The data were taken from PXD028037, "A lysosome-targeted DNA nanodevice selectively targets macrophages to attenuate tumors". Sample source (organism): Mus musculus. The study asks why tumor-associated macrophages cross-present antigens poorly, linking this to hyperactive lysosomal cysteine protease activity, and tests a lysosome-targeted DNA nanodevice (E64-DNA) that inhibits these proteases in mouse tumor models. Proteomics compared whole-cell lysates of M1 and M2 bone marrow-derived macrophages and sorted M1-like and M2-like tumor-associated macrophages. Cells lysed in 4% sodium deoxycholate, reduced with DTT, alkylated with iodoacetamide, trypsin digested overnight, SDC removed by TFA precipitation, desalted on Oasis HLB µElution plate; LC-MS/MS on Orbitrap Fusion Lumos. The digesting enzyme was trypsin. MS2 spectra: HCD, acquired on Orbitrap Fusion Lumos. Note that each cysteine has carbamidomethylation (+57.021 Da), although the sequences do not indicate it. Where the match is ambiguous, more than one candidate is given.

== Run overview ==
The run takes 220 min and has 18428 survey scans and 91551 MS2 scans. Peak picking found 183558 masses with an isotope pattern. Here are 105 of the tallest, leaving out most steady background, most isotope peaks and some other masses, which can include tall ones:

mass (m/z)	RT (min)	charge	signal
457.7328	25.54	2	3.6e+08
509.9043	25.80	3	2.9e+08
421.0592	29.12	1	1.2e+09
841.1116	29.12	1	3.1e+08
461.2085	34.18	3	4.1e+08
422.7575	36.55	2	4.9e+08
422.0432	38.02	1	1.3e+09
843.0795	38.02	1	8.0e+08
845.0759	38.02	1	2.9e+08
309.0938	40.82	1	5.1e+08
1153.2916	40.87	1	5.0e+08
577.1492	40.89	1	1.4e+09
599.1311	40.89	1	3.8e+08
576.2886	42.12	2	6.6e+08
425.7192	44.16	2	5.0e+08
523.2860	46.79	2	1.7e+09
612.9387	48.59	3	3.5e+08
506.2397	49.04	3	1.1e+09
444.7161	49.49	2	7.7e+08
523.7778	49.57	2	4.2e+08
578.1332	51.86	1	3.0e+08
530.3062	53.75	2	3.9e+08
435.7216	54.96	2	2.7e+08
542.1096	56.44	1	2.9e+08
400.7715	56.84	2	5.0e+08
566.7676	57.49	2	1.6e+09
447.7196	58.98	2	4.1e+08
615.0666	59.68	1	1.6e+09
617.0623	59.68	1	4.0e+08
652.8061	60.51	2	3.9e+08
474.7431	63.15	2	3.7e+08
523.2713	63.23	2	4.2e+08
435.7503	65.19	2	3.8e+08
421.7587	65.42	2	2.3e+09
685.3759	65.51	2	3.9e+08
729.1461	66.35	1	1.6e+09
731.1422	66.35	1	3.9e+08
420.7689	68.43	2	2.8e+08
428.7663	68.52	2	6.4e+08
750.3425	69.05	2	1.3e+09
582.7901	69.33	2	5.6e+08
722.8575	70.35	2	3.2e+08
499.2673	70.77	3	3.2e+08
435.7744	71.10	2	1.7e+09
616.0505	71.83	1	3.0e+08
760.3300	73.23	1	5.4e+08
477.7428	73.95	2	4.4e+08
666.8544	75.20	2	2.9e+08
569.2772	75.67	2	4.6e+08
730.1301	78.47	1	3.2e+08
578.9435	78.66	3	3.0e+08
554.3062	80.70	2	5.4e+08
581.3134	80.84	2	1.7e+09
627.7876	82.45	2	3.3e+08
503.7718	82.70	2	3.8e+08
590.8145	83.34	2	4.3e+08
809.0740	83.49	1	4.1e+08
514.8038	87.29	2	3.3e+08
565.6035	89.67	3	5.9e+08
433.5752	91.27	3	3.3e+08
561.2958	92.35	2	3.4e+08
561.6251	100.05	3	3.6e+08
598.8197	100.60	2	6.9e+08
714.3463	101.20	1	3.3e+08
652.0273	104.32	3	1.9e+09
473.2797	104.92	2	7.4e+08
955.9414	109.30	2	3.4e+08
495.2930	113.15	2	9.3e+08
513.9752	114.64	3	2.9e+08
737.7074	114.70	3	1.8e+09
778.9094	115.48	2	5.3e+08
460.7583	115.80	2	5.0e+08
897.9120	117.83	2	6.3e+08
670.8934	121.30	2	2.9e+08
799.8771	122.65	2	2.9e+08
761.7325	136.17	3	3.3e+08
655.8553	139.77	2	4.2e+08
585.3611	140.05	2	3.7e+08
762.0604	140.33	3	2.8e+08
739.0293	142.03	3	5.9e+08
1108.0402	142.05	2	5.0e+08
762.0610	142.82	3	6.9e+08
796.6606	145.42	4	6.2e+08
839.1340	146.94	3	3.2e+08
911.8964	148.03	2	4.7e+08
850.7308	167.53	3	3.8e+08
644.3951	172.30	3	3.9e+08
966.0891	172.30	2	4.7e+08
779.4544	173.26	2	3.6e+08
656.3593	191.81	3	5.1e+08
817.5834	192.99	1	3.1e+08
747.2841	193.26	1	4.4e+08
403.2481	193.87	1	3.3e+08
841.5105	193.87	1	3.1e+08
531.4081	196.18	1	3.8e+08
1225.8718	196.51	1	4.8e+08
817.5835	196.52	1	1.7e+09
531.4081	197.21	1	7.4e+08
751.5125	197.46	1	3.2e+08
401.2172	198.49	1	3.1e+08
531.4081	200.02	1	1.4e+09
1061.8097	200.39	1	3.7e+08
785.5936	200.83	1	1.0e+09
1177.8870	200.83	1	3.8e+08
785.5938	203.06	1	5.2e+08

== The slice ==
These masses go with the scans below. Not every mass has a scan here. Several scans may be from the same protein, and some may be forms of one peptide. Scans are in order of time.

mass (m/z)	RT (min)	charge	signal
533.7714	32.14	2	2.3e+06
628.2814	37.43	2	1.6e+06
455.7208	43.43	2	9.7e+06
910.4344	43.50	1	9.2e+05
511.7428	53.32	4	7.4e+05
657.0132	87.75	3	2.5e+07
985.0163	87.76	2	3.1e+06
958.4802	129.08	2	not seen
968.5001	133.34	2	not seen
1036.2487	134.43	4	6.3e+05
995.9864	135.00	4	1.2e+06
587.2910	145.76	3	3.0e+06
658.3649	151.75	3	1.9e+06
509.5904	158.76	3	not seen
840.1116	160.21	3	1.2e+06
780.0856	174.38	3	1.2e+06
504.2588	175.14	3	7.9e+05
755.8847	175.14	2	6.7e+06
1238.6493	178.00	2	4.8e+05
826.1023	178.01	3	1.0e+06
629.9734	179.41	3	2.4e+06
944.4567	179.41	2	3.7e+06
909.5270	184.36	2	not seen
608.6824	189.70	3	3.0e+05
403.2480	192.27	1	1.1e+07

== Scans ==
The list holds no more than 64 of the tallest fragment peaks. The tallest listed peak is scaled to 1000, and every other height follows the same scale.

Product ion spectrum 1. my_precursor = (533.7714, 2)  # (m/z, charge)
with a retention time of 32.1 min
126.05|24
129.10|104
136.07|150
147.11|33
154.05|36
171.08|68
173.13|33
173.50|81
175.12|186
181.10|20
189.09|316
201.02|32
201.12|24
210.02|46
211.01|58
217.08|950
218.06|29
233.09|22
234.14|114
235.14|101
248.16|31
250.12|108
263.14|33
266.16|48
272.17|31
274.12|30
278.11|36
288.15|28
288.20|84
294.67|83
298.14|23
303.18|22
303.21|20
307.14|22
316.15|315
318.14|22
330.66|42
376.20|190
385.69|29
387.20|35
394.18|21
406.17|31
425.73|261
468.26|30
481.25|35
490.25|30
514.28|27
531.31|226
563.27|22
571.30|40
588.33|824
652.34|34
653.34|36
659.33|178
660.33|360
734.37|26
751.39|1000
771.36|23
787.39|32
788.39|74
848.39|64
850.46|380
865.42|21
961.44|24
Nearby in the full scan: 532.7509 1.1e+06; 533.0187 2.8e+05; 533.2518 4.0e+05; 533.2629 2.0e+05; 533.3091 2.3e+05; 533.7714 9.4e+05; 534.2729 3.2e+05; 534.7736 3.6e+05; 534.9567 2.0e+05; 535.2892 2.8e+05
What it could be: {"SEVYGPMKR": "99%"}
From: Aminopeptidase N (Anpep, P97449)
Marked peaks: immonium Y at 136.07, y1 at 175.12, a2 at 189.09, b2 at 217.08, int. VY-28 at 235.14, int. VY at 263.14, y4(2+) at 266.16, a3 at 288.15, y5(2+) at 294.67, b3-18 at 298.14, y2 at 303.21, b3 at 316.15, int. YGP at 318.14, y6(2+) at 376.20, y7(2+) at 425.73, y8-18(2+) at 481.25, y8(2+) at 490.25, y4-17 at 514.28, y4 at 531.31, y5-17 at 571.30, y5 at 588.33, y6-17 at 734.37, y6 at 751.39, y7 at 850.46

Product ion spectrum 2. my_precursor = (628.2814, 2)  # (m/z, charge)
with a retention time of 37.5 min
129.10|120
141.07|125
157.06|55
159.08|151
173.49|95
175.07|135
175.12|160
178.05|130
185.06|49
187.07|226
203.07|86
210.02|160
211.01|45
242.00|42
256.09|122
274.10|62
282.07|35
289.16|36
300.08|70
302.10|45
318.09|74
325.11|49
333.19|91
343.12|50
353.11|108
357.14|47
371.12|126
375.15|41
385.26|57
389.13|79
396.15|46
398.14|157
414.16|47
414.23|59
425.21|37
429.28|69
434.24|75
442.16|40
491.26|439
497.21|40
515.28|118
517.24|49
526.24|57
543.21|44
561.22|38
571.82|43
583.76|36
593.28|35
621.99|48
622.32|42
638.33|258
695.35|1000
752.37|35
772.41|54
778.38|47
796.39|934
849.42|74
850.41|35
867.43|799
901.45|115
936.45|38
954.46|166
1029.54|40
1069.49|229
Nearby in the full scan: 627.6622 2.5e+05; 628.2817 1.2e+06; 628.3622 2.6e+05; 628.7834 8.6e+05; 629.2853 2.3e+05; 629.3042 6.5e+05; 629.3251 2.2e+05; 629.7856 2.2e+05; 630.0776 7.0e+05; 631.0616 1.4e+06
What it could be: {"ADN[+0.9840]SATGFGTGTR": "99%"}
From: Aminopeptidase N (Anpep, P97449)
Marked peaks: a2 at 159.08, int. N[+0.9840]S-28 at 175.07, y1 at 175.12, int. N[+0.9840]S-18 at 185.06, b2 at 187.07, int. N[+0.9840]S at 203.07, a3 at 274.10, int. DN[+0.9840]S-18 at 300.08, b3 at 302.10, int. DN[+0.9840]S at 318.09, y3 at 333.19, b4-18 at 371.12, int. N[+0.9840]SAT at 375.15, b4 at 389.13, y9-18(2+) at 425.21, y4 at 434.24, b5-18 at 442.16, y5 at 491.26, y11-18(2+) at 526.24, b6-18 at 543.21, y12-18(2+) at 583.76, y6 at 638.33, y7 at 695.35, y8-18 at 778.38, y8 at 796.39, y9-18 at 849.42, y9 at 867.43, y10-18 at 936.45, y10 at 954.46, y11 at 1069.49

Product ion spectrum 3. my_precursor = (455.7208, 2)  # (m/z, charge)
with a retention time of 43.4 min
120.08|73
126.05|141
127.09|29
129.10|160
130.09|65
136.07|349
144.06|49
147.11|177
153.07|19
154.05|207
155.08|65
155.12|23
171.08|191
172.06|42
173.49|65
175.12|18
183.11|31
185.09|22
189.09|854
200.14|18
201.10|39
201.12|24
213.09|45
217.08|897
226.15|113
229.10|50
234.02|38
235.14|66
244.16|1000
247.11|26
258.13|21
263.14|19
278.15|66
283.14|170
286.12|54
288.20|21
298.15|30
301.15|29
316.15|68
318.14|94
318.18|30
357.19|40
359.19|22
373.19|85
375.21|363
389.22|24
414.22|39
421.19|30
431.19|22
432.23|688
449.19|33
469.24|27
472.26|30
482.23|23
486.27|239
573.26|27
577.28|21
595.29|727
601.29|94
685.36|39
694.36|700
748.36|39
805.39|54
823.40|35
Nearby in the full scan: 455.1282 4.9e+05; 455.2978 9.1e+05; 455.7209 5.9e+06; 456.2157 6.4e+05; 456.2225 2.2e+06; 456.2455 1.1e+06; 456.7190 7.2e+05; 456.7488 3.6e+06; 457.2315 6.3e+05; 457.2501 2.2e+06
Relative to scan 1, the neutral mass is about 156.10 Da lighter. Shared peaks include that scan's b2 and b3. Shifted by that mass, divided by the ion's charge: that scan's y2 to 147.11 (y1 here), y4 to 375.21 (y3 here), y5 to 432.23 (y4 here), y6 to 595.29 (y5 here), y6(2+) to 298.15 (y5(2+) here).
What it could be: {"SEVYGPMK": "99%"}
From: Aminopeptidase N (Anpep, P97449)
Marked peaks: int. GP-28 at 127.09, y1-18 at 129.10, y1-17 at 130.09, immonium Y at 136.07, y1 at 147.11, int. GP at 155.08, a2 at 189.09, int. PM-28 at 201.10, b2 at 217.08, int. PM at 229.10, int. VY-28 at 235.14, int. VY at 263.14, y2 at 278.15, int. GPM at 286.12, y5(2+) at 298.15, b3 at 316.15, int. YGP at 318.14, y3-18 at 357.19, y3 at 375.21, y4-18 at 414.22, y4 at 432.23, int. YGPM at 449.19, y5 at 595.29, y6 at 694.36, y7-18 at 805.39, y7 at 823.40

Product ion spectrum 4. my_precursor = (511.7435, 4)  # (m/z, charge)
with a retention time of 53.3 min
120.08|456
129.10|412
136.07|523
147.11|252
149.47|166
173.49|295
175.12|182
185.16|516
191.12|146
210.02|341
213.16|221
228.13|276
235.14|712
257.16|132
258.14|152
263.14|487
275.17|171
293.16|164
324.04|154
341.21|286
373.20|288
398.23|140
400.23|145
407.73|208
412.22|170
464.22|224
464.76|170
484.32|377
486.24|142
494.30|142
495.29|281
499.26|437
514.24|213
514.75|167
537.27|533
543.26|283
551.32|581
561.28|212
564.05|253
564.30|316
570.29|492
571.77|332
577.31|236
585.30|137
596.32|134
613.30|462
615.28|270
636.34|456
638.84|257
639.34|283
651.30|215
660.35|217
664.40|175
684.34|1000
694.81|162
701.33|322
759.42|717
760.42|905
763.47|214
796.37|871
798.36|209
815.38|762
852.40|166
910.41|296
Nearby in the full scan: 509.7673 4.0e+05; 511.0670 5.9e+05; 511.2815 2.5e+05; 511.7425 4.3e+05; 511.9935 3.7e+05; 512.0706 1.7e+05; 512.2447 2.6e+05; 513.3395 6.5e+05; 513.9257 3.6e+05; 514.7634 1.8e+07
What it could be: {"AFTHGVAMSGGGGVNMASHQK": "99%"}
From: Gamma-adducin (Add3, Q9QYB5)
Marked peaks: immonium F at 120.08, y1-18 at 129.10, y1 at 147.11, a2 at 191.12, y2-18 at 257.16, y2-17 at 258.14, y2 at 275.17, y3 at 412.22, y9(2+) at 486.24, y4 at 499.26, b5 at 514.24, y10(2+) at 514.75, y11(2+) at 543.26, y5 at 570.29, y12(2+) at 571.77, b6 at 613.30, b14(2+) at 615.28, b7 at 684.34, y6 at 701.33, y7-17 at 798.36, b8 at 815.38
Looks chimeric with: LNCVNTFR/2 at m/z 512.26, with y1 at 175.12, b2 at 228.13, y4 at 537.27, y5 at 636.34, y6 at 796.37, y7 at 910.41

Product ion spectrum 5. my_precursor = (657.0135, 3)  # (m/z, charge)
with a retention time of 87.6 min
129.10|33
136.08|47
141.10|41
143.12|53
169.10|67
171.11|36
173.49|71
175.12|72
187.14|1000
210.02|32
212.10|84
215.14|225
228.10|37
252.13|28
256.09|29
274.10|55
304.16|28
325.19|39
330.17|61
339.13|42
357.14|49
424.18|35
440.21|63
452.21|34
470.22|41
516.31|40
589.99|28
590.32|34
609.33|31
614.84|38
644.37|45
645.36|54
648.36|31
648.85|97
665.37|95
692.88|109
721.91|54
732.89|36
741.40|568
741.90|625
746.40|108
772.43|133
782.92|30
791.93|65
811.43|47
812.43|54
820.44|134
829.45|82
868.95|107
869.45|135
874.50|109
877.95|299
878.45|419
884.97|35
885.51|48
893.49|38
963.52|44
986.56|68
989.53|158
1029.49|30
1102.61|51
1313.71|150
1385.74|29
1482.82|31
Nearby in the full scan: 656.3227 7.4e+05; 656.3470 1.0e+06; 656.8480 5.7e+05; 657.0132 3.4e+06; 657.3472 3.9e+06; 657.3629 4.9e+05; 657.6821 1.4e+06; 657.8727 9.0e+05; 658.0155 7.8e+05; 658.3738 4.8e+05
What it could be: {"TLDGTPAPNIDKTELVER": "99%"}
From: Aminopeptidase N (Anpep, P97449)
Marked peaks: int. PA-28 at 141.10, int. PA at 169.10, y1 at 175.12, a2 at 187.14, int. PN at 212.10, b2 at 215.14, int. DGT-18 at 256.09, int. DGT at 274.10, y2 at 304.16, int. PNI at 325.19, b3 at 330.17, int. PNID at 440.21, b5-18 at 470.22, y4 at 516.31, y5 at 645.36, y11-18(2+) at 648.36, y11-17(2+) at 648.85, y12(2+) at 692.88, y13-17(2+) at 732.89, y13(2+) at 741.40, y13(2+)+i at 741.90, y6 at 746.40, y14-18(2+) at 782.92, y14(2+) at 791.93, y15-18(2+) at 811.43, y15(2+) at 820.44, y16-18(2+) at 868.95, y16-17(2+) at 869.45, y7 at 874.50, y16(2+) at 877.95, y16(2+)+i at 878.45, y8 at 989.53, y9 at 1102.61, y11 at 1313.71

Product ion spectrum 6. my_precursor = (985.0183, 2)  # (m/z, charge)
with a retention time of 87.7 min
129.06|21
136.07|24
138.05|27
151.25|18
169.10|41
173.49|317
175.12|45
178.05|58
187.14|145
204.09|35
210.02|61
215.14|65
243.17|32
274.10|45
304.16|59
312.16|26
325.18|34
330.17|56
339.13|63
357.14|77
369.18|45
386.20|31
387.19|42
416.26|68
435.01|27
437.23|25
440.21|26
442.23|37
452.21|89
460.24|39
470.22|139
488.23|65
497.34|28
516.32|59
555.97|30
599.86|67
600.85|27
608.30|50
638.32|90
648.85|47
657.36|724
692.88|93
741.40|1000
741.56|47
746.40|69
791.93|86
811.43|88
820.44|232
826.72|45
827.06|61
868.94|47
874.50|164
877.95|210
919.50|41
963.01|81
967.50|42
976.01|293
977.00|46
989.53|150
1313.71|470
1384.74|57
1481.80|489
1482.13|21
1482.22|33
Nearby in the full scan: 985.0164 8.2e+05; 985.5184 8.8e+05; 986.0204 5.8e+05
Same neutral mass as scan 5, in a different charge state and at about the same time. Shared peaks include that scan's y7, y8, y11, y12(2+), y13(2+), y14(2+), y15(2+) and y16(2+).
What it could be: {"TLDGTPAPNIDKTELVER": "99%"}
From: Aminopeptidase N (Anpep, P97449)
Marked peaks: int. PA at 169.10, y1 at 175.12, a2 at 187.14, b2 at 215.14, int. DGT at 274.10, y2 at 304.16, b3-18 at 312.16, int. PNI at 325.18, b3 at 330.17, b4-18 at 369.18, y3-17 at 386.20, b4 at 387.19, int. PNID at 440.21, a5 at 460.24, b5-18 at 470.22, b5 at 488.23, y4 at 516.32, int. PAPNID at 608.30, b7-18 at 638.32, y11-17(2+) at 648.85, y11(2+) at 657.36, y12(2+) at 692.88, y13(2+) at 741.40, y6 at 746.40, y14(2+) at 791.93, y15-18(2+) at 811.43, y15(2+) at 820.44, y16-18(2+) at 868.94, y7 at 874.50, y16(2+) at 877.95, p-18(2+) at 976.01, y8 at 989.53, y11 at 1313.71, y12 at 1384.74, y13 at 1481.80

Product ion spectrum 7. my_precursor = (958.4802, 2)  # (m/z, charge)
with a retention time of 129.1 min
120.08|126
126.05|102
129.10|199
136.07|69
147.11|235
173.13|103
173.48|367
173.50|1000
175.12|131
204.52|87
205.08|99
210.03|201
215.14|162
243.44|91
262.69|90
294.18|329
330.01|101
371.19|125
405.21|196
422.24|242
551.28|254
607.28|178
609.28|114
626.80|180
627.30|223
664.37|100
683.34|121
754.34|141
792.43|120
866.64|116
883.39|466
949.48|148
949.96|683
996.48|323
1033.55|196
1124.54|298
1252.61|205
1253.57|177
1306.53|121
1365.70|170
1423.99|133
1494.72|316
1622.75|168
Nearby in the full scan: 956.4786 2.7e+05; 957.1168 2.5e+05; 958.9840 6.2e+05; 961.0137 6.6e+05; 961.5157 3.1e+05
What it could be: {"RFSSEFELQQLEQFK": "99%"}
From: Aminopeptidase N (Anpep, P97449)
Marked peaks: immonium F at 120.08, y1-18 at 129.10, y1 at 147.11, y2 at 294.18, int. ELQ at 371.19, y3-17 at 405.21, y3 at 422.24, y4 at 551.28, b5 at 607.28, b10(2+) at 626.80, b10(2+)+i at 627.30, y5 at 664.37, b11(2+) at 683.34, b6 at 754.34, y6 at 792.43, b7 at 883.39, p-18(2+) at 949.48, p-17(2+) at 949.96, b8 at 996.48, y8 at 1033.55, b9 at 1124.54, b10 at 1252.61, b11 at 1365.70, b12 at 1494.72, b13 at 1622.75

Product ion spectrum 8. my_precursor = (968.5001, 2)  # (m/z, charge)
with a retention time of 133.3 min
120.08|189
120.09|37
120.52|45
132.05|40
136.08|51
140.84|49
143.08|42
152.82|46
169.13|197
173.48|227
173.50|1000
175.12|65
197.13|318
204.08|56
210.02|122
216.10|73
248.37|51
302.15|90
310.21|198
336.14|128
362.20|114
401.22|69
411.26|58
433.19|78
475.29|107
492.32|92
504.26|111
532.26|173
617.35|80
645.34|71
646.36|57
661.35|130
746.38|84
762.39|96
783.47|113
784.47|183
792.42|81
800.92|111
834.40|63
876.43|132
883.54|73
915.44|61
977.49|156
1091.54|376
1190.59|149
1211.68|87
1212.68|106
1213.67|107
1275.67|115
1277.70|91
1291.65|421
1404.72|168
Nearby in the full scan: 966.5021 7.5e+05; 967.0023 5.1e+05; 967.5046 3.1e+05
What it could be: {"MGFPVITVNTNTGEISQK": "99%"}
From: Aminopeptidase N (Anpep, P97449)
Marked peaks: immonium F at 120.08, int. GFP at 302.15, int. PVI at 310.21, b3 at 336.14, y3 at 362.20, int. GFPV at 401.22, b4 at 433.19, y4 at 475.29, a5 at 504.26, b5 at 532.26, a6 at 617.35, b6 at 645.34, y6 at 661.35, b7 at 746.38, y7 at 762.39, y15-17(2+) at 792.42, y15(2+) at 800.92, y8 at 876.43, y9 at 977.49, y10 at 1091.54, y11 at 1190.59, y12 at 1291.65, y13 at 1404.72

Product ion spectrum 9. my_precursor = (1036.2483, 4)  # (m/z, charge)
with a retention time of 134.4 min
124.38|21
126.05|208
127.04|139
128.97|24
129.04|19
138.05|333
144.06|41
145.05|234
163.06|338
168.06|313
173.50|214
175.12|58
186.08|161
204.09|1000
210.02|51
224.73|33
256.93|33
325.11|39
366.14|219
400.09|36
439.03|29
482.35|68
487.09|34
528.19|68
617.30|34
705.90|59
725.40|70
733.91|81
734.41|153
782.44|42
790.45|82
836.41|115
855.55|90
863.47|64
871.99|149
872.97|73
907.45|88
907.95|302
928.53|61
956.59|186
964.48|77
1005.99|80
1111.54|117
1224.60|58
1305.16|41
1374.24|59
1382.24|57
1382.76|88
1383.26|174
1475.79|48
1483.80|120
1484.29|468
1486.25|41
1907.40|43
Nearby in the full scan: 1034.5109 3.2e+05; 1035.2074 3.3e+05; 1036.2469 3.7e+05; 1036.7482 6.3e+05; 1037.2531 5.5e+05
What it could be: no reliable match

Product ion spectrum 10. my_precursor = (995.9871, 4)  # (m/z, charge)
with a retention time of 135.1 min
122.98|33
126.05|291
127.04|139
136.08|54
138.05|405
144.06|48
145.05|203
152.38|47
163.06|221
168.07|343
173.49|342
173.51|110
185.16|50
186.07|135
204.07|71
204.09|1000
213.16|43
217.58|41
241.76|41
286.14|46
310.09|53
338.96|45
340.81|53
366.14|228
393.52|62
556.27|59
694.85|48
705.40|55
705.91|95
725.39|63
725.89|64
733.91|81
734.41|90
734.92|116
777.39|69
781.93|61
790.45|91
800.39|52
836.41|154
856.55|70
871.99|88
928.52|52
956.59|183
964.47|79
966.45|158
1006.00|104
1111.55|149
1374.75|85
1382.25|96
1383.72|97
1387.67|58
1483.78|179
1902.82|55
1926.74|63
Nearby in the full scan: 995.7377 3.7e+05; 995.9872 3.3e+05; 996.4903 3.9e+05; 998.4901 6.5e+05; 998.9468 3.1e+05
What it could be: {"VILRPYLTPNNQGLYIFQGN[+1216.4229]STVR isolated at M+1": "90%"}
From: Aminopeptidase N (Anpep, P97449)
Marked peaks: immonium Y at 136.08, ox HexNAc fragment at 138.05, ox HexNAc fragment at 144.06, ox HexNAc-2H2O at 168.07, a2 at 185.16, ox HexNAc-H2O at 186.07, ox HexNAc at 204.09, b2 at 213.16, ox HexHexNAc at 366.14, b12(2+) at 705.40, b12(2+)+i at 705.91, b13-17(2+) at 725.39, b13-17(2+)+i at 725.89, b13(2+) at 733.91, b13(2+)+i at 734.41, b13(2+)+2i at 734.92, b14-17(2+) at 781.93, b14(2+) at 790.45, b15(2+) at 871.99, b16(2+) at 928.52, b8 at 956.59, Y0(2+) at 1382.25, Y1(2+) at 1483.78

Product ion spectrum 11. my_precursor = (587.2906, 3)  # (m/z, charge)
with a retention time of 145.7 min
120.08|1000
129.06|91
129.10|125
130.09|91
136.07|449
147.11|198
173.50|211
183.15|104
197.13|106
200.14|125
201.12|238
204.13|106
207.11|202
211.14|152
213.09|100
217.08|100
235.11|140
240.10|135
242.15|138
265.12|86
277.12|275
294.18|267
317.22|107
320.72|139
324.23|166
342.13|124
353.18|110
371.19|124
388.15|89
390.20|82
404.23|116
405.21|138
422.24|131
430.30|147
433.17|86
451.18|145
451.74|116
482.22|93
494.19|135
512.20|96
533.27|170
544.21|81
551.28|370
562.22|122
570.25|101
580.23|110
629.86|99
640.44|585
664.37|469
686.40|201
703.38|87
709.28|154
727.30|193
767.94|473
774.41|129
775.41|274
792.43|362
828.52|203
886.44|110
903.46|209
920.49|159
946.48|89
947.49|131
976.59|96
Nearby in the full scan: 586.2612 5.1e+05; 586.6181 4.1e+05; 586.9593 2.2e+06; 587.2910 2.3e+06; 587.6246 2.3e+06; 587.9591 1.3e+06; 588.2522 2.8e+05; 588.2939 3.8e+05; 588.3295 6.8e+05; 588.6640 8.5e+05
Against scan 7, this peptide measures about 156.10 Da lighter. Recurring here: that scan's y1, y2, y3, y4, y5 and y6. Shifted by that mass: that scan's b5 to 451.18 (b4 here), b7 to 727.30 (b6 here).
What it could be: {"FSSEFELQQLEQFK": "99%"}
From: Aminopeptidase N (Anpep, P97449)
Marked peaks: immonium F at 120.08, y1-18 at 129.10, y1-17 at 130.09, y1 at 147.11, a2 at 207.11, int. SE at 217.08, b2 at 235.11, int. LQ at 242.15, int. EF at 277.12, y2 at 294.18, int. ELQ-18 at 353.18, int. ELQ at 371.19, int. FEL at 390.20, y3-18 at 404.23, y3-17 at 405.21, y3 at 422.24, b4-18 at 433.17, b4 at 451.18, y7-18(2+) at 451.74, y4-18 at 533.27, y4 at 551.28, y5 at 664.37, b6-18 at 709.28, b6 at 727.30, y6-18 at 774.41, y6-17 at 775.41, y6 at 792.43, y7-17 at 903.46, y7 at 920.49

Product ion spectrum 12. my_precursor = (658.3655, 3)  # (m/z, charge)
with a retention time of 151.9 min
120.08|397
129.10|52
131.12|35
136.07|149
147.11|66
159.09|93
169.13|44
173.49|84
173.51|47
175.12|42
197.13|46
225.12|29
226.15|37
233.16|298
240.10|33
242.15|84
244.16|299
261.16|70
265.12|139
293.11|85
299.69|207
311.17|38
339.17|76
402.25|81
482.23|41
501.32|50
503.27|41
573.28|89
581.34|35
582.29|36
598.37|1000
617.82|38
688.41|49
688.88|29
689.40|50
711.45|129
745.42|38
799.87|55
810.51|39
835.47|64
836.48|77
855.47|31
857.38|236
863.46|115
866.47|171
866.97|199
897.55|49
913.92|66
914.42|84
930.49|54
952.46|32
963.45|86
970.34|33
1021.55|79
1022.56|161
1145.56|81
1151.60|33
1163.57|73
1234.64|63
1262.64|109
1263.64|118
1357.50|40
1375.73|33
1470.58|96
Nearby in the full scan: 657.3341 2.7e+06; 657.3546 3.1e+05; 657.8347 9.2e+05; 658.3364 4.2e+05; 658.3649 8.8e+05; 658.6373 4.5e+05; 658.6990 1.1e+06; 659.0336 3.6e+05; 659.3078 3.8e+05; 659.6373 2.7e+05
What it could be: {"LQNQLQTDLSVIPVINR with a sodium ion in place of a proton (+21.982 Da); the site is not settled": "90%"}
From: Aminopeptidase N (Anpep, P97449)
Marked peaks: y1 at 175.12, b2-17 at 225.12, b2 at 242.15, y5(2+) at 299.69, b3-17 at 339.17, y3 at 402.25, y4 at 501.32, y5-17 at 581.34, y5 at 598.37, y12(2+) at 688.88, y6 at 711.45, y13(2+) at 745.42, y7 at 810.51, y15(2+) at 866.47, y15(2+)+i at 866.97, y8 at 897.55, y16(2+) at 930.49, b8 at 963.45, b10-18 at 1145.56, b10 at 1163.57, a11 at 1234.64, b11 at 1262.64, b11+i at 1263.64, b12 at 1375.73

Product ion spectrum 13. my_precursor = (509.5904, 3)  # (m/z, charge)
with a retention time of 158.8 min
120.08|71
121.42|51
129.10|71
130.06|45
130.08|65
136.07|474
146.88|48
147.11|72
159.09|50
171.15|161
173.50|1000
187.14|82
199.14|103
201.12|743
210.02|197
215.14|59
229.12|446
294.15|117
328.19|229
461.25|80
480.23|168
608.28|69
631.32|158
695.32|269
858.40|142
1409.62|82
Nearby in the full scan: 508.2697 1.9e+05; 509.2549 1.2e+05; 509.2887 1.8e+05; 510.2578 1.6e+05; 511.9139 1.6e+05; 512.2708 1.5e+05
What it could be: {"DLVVELYSQWM[+15.9949]K": "99%"}
From: Aminopeptidase N (Anpep, P97449)
Marked peaks: y1-18 at 129.10, y1-17 at 130.08, immonium Y at 136.07, y1 at 147.11, immonium W at 159.09, int. VV-28 at 171.15, int. VV at 199.14, a2 at 201.12, b2 at 229.12, y2 at 294.15, b3 at 328.19, y3 at 480.23, y4 at 608.28, y5-64 at 631.32, y5 at 695.32

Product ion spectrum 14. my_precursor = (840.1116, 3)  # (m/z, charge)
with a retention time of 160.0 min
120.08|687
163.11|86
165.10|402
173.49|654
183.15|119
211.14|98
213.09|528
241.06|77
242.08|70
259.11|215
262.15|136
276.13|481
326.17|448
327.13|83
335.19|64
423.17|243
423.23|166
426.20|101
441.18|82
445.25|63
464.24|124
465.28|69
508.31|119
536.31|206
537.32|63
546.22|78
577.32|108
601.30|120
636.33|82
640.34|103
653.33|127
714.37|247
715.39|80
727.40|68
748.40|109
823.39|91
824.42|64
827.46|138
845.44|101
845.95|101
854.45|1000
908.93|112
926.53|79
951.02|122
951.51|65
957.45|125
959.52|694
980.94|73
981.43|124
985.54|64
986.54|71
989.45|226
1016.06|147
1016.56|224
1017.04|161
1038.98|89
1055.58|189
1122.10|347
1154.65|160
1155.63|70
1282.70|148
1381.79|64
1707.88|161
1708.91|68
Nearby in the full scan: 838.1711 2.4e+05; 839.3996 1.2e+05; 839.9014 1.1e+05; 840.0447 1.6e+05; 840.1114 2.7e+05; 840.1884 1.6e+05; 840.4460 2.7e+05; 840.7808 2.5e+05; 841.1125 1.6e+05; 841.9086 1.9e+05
What it could be: {"FQPDLPLPDNVQVEVIHIESTK": "99%"}
From: Gamma-parvin (Parvg, Q9ERD8)
Marked peaks: immonium F at 120.08, int. LP-28 at 183.15, int. LP at 211.14, int. PD at 213.09, b2-17 at 259.11, b2 at 276.13, int. PDL at 326.17, int. PDN at 327.13, y3 at 335.19, int. PDLP at 423.23, int. PDNV at 426.20, y4 at 464.24, int. PDLPL at 536.31, y5 at 577.32, b5 at 601.30, int. PLPDNV at 636.33, y6 at 714.37, y13(2+) at 748.40, y7 at 827.46, y15-18(2+) at 845.44, y15-17(2+) at 845.95, y15(2+) at 854.45, y8 at 926.53, y17(2+) at 959.52, y18(2+) at 1016.06, y18(2+)+i at 1016.56, y9 at 1055.58, y20(2+) at 1122.10, y10 at 1154.65, y11 at 1282.70, y12 at 1381.79, y15 at 1707.88

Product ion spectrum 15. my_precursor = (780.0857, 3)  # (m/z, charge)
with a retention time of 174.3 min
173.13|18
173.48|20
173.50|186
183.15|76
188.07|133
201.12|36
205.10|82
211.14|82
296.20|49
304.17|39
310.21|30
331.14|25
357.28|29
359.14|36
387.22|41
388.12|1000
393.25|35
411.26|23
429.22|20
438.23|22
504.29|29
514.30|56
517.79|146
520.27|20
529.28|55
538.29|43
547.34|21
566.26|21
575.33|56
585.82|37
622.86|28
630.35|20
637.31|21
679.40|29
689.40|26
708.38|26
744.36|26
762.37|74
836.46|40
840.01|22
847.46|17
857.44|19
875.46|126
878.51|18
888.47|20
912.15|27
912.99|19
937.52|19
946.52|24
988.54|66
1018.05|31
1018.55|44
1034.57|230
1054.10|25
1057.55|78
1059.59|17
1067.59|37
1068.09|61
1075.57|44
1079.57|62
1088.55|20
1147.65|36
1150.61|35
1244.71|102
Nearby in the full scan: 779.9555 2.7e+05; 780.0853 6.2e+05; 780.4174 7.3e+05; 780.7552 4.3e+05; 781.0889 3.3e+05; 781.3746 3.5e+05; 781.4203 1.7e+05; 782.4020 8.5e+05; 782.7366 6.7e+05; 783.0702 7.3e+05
What it could be: {"KQDTTSTIISIASNVAGHPLVW": "90%"}
From: Aminopeptidase N (Anpep, P97449)
Marked peaks: y1 at 205.10, y2 at 304.17, int. PLV at 310.21, b8-18(2+) at 429.22, b8(2+) at 438.23, y4 at 514.30, b10-18(2+) at 529.28, b10(2+) at 538.29, b11-18(2+) at 585.82, b12(2+) at 630.35, y6 at 708.38, b7-18 at 744.36, b7 at 762.37, a8 at 847.46, b8-18 at 857.44, b8 at 875.46, b18(2+) at 912.99, b9 at 988.54, b20(2+) at 1018.05, b20(2+)+i at 1018.55, b10-18 at 1057.55, b21(2+) at 1067.59, b21(2+)+i at 1068.09, b10 at 1075.57, y10 at 1079.57, y11 at 1150.61

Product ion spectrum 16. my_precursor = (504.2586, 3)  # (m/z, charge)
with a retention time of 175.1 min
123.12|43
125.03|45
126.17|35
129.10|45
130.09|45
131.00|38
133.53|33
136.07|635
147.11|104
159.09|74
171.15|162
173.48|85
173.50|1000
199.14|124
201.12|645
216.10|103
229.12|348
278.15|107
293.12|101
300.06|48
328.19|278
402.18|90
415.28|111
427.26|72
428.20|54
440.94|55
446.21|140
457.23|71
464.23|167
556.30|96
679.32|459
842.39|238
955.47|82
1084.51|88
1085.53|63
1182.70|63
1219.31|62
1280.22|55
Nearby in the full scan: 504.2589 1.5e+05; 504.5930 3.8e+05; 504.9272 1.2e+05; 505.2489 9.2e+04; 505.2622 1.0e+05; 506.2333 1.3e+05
Compared with scan 13, the neutral mass is about 16.00 Da lighter. Recurring here: scan 13's b2, b3 and y1. Shifted by that mass: scan 13's y2 to 278.15, y3 to 464.23, y5 to 679.32.
What it could be: {"DLVVELYSQWMK": "99%"}
From: Aminopeptidase N (Anpep, P97449)
Marked peaks: y1-18 at 129.10, y1-17 at 130.09, immonium Y at 136.07, y1 at 147.11, immonium W at 159.09, int. VV-28 at 171.15, int. VV at 199.14, a2 at 201.12, int. SQ at 216.10, b2 at 229.12, y2 at 278.15, b3 at 328.19, int. SQW at 402.18, b4 at 427.26, y3 at 464.23, b5 at 556.30, y5 at 679.32, y6 at 842.39, y7 at 955.47, y8 at 1084.51

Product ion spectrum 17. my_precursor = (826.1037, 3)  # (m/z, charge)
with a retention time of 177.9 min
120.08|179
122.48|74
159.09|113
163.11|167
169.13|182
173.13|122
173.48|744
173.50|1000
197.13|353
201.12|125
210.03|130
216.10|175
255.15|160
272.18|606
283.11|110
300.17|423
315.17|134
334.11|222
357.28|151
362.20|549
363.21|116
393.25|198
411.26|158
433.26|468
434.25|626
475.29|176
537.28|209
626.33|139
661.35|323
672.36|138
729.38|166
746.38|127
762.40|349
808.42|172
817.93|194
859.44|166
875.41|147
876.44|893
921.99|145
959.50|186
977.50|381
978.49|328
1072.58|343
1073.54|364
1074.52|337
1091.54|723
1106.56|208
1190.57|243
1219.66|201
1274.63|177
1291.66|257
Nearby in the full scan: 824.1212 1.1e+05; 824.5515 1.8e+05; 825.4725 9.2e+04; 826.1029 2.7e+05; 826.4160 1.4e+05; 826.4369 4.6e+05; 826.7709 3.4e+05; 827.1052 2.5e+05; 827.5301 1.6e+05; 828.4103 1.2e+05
Against scan 8, the neutral mass is about 540.30 Da heavier. Shared peaks include scan 8's y3, y4, y6, y7, y9, y10 and y12. Shifted by that mass: scan 8's b3 to 876.44 (b7 here), b5 to 1072.58 (b9 here).
What it could be: {"WILQMGFPVITVNTNTGEISQK": "99%"}
From: Aminopeptidase N (Anpep, P97449)
Marked peaks: immonium F at 120.08, immonium W at 159.09, int. PV-28 at 169.13, int. TV-28 at 173.13, int. PV at 197.13, int. TV at 201.12, int. NT at 216.10, a2 at 272.18, b2 at 300.17, int. TVN at 315.17, y3 at 362.20, int. PVIT at 411.26, y4 at 475.29, y6 at 661.35, b5 at 672.36, b6 at 729.38, y7 at 762.40, b7 at 876.44, y9-18 at 959.50, y9 at 977.50, b9 at 1072.58, y10-18 at 1073.54, y10-17 at 1074.52, y10 at 1091.54, y12-17 at 1274.63, y12 at 1291.66

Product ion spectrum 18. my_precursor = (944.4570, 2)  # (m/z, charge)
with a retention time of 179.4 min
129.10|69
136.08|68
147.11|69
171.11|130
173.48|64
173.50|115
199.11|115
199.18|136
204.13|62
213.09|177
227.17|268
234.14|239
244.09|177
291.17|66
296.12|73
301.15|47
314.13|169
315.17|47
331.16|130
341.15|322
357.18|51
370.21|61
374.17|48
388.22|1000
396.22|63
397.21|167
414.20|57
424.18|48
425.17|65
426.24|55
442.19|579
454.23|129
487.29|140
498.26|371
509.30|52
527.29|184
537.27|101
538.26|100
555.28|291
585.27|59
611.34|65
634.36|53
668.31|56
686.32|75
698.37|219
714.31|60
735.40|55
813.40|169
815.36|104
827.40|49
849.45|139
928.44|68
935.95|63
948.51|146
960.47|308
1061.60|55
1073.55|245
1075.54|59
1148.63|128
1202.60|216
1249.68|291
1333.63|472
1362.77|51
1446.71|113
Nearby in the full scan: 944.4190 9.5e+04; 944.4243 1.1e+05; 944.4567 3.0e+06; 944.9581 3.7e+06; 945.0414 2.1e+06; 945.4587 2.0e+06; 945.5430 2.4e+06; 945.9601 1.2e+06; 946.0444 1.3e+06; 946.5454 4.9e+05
What it could be: {"TPDQIMELFDSITYSK": "99%"}
From: Aminopeptidase N (Anpep, P97449)
Marked peaks: y1-18 at 129.10, immonium Y at 136.08, y1 at 147.11, a2 at 171.11, b2 at 199.11, int. PD at 213.09, y2 at 234.14, int. DQ at 244.09, b3-18 at 296.12, b3 at 314.13, int. PDQ at 341.15, int. DQI at 357.18, int. IME at 374.17, y3 at 397.21, a4 at 414.20, b4-18 at 424.18, b4-17 at 425.17, b4 at 442.19, int. PDQI at 454.23, y4 at 498.26, a5 at 527.29, b5-18 at 537.27, b5 at 555.28, int. PDQIM at 585.27, y5 at 611.34, b6-18 at 668.31, b6 at 686.32, y6 at 698.37, int. PDQIME at 714.31, y7 at 813.40, b7 at 815.36, b8 at 928.44, y8 at 960.47, y9 at 1073.55, y10 at 1202.60, y11 at 1333.63, y12 at 1446.71
Looks chimeric with: ILVNSITSLVNTFVPSGK/2 at m/z 945.04, with y2 at 204.13, b2 at 227.17, y3 at 291.17, y4 at 388.22, y5 at 487.29, y6 at 634.36, y8 at 849.45, y9 at 948.51, y10 at 1061.60, y11 at 1148.63, y12 at 1249.68, y13 at 1362.77

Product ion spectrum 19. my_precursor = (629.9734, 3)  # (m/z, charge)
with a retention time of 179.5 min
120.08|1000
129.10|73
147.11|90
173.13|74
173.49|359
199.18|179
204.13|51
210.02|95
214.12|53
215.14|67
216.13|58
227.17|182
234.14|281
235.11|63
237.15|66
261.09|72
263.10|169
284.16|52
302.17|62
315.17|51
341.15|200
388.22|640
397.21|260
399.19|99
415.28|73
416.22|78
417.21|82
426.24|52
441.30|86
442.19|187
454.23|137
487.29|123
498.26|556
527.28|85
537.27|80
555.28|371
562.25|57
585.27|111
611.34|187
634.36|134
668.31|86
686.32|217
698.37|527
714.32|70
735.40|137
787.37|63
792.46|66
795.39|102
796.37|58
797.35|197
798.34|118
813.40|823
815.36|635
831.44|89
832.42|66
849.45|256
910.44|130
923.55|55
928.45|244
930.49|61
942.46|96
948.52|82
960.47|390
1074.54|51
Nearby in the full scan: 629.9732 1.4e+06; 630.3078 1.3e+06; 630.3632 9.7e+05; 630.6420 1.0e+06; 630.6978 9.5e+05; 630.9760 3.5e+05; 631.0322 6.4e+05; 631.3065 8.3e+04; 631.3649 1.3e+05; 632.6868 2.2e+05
The same neutral mass as scan 18, at another charge and at about the same time. Recurring here: that scan's y1, y2, y3, y4, y5, y6, y7 and y8.
What it could be: {"TPDQIMELFDSITYSK": "99%"}
From: Aminopeptidase N (Anpep, P97449)
Marked peaks: immonium F at 120.08, y1-18 at 129.10, y1 at 147.11, int. IT at 215.14, y2-18 at 216.13, y2 at 234.14, int. FD-28 at 235.11, int. ME at 261.09, int. FD at 263.10, int. SIT-18 at 284.16, int. SIT at 302.17, int. PDQ at 341.15, y3 at 397.21, b4 at 442.19, int. PDQI at 454.23, y4 at 498.26, a5 at 527.28, b5-18 at 537.27, b5 at 555.28, int. PDQIM at 585.27, y5 at 611.34, b6-18 at 668.31, b6 at 686.32, y6 at 698.37, int. PDQIME at 714.32, y7-18 at 795.39, y7-17 at 796.37, b7-18 at 797.35, y7 at 813.40, b7 at 815.36, b8-18 at 910.44, b8 at 928.45, y8-18 at 942.46, y8 at 960.47
Looks chimeric with: ILVNSITSLVNTFVPSGK/3 at m/z 630.36, with y2 at 204.13, b2 at 227.17, y4 at 388.22, y5 at 487.29, y6 at 634.36, y7 at 735.40, y8 at 849.45, y9 at 948.52

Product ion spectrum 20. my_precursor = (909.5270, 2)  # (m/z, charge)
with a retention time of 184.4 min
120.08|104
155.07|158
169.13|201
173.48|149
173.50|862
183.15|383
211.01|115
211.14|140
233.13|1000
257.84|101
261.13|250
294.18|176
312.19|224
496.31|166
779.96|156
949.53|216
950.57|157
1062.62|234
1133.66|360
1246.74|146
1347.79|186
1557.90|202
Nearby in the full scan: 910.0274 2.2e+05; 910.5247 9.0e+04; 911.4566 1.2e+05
What it could be: {"M[+15.9949]IPITLALDNTLFLVK": "90%"}
From: Aminopeptidase N (Anpep, P97449)
Marked peaks: immonium F at 120.08, int. IP-28 at 183.15, int. IP at 211.14, a2 at 233.13, b2 at 261.13, b3-64 at 294.18, int. PIT at 312.19, int. PITLA at 496.31, y8 at 949.53, y9 at 1062.62, y10 at 1133.66, y11 at 1246.74, y12 at 1347.79, y14 at 1557.90

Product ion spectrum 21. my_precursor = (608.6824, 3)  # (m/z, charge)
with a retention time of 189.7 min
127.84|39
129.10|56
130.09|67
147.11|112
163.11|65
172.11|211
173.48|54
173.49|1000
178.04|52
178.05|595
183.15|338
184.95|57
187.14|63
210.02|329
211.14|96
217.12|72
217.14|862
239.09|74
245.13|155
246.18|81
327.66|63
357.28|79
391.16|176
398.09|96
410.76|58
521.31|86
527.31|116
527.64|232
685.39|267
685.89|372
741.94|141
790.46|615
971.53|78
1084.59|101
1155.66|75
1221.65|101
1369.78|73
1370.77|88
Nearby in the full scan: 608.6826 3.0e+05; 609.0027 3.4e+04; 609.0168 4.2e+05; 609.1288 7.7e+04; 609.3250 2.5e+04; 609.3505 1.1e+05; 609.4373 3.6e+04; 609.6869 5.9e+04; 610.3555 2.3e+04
What it could be: {"MIPITLALDNTLFLVK plus a sodium ion in place of a proton (+21.982 Da), site not determined": "40%", "something else": "60%"}
From: Aminopeptidase N (Anpep, P97449), if the peptide is right
Marked peaks: y1-18 at 129.10, y1-17 at 130.09, y1 at 147.11, a2 at 217.14, b2 at 245.13, y2 at 246.18, y14(3+) at 527.31, y12(2+) at 685.39, y12(2+)+i at 685.89, y13(2+) at 741.94, y14(2+) at 790.46, y9 at 1084.59, y12 at 1369.78, y12+i at 1370.77

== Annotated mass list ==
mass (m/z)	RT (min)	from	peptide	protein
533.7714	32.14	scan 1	SEVYGPMKR	Anpep
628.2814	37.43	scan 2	ADN[+0.9840]SATGFGTGTR	Anpep
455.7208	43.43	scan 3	SEVYGPMK	Anpep
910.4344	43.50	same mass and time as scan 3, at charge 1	SEVYGPMK	Anpep
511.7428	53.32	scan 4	AFTHGVAMSGGGGVNMASHQK	Add3
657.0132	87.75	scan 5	TLDGTPAPNIDKTELVER	Anpep
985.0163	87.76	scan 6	TLDGTPAPNIDKTELVER	Anpep
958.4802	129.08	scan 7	RFSSEFELQQLEQFK	Anpep
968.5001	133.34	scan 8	MGFPVITVNTNTGEISQK	Anpep
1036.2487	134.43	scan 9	unlabelled	-
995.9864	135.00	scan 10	VILRPYLTPNNQGLYIFQGN[+1216.4229]STVR isolated at M+1	Anpep
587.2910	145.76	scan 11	FSSEFELQQLEQFK	Anpep
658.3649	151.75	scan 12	LQNQLQTDLSVIPVINR and a sodium ion in place of a proton (+21.982 Da), position not fixed by the fragments	Anpep
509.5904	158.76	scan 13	DLVVELYSQWM[+15.9949]K	Anpep
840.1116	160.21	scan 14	FQPDLPLPDNVQVEVIHIESTK	Parvg
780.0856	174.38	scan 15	KQDTTSTIISIASNVAGHPLVW	Anpep
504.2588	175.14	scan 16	DLVVELYSQWMK	Anpep
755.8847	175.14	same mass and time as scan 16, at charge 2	DLVVELYSQWMK	Anpep
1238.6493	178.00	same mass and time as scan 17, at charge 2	WILQMGFPVITVNTNTGEISQK	Anpep
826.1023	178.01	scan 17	WILQMGFPVITVNTNTGEISQK	Anpep
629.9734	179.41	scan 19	TPDQIMELFDSITYSK	Anpep
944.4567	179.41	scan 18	TPDQIMELFDSITYSK	Anpep
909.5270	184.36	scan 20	M[+15.9949]IPITLALDNTLFLVK	Anpep
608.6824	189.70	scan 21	MIPITLALDNTLFLVK + a sodium ion in place of a proton (+21.982 Da) (site open) (only a guess)	Anpep, if the peptide is right
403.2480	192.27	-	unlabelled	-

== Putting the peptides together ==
- Scans 1, 2, 3, 5, 6, 7, 8, 10, 11, 12, 13, 15, 16, 17, 18, 19 and 20: 14 peptides of Aminopeptidase N (Anpep, P97449). These scans cover residues 87-110, 141-158, 463-478, 543-564, 641-657, 672-687, 711-719, 769-780, 855-876 and 907-934 of its 966 residues. Scan 21 may belong here too.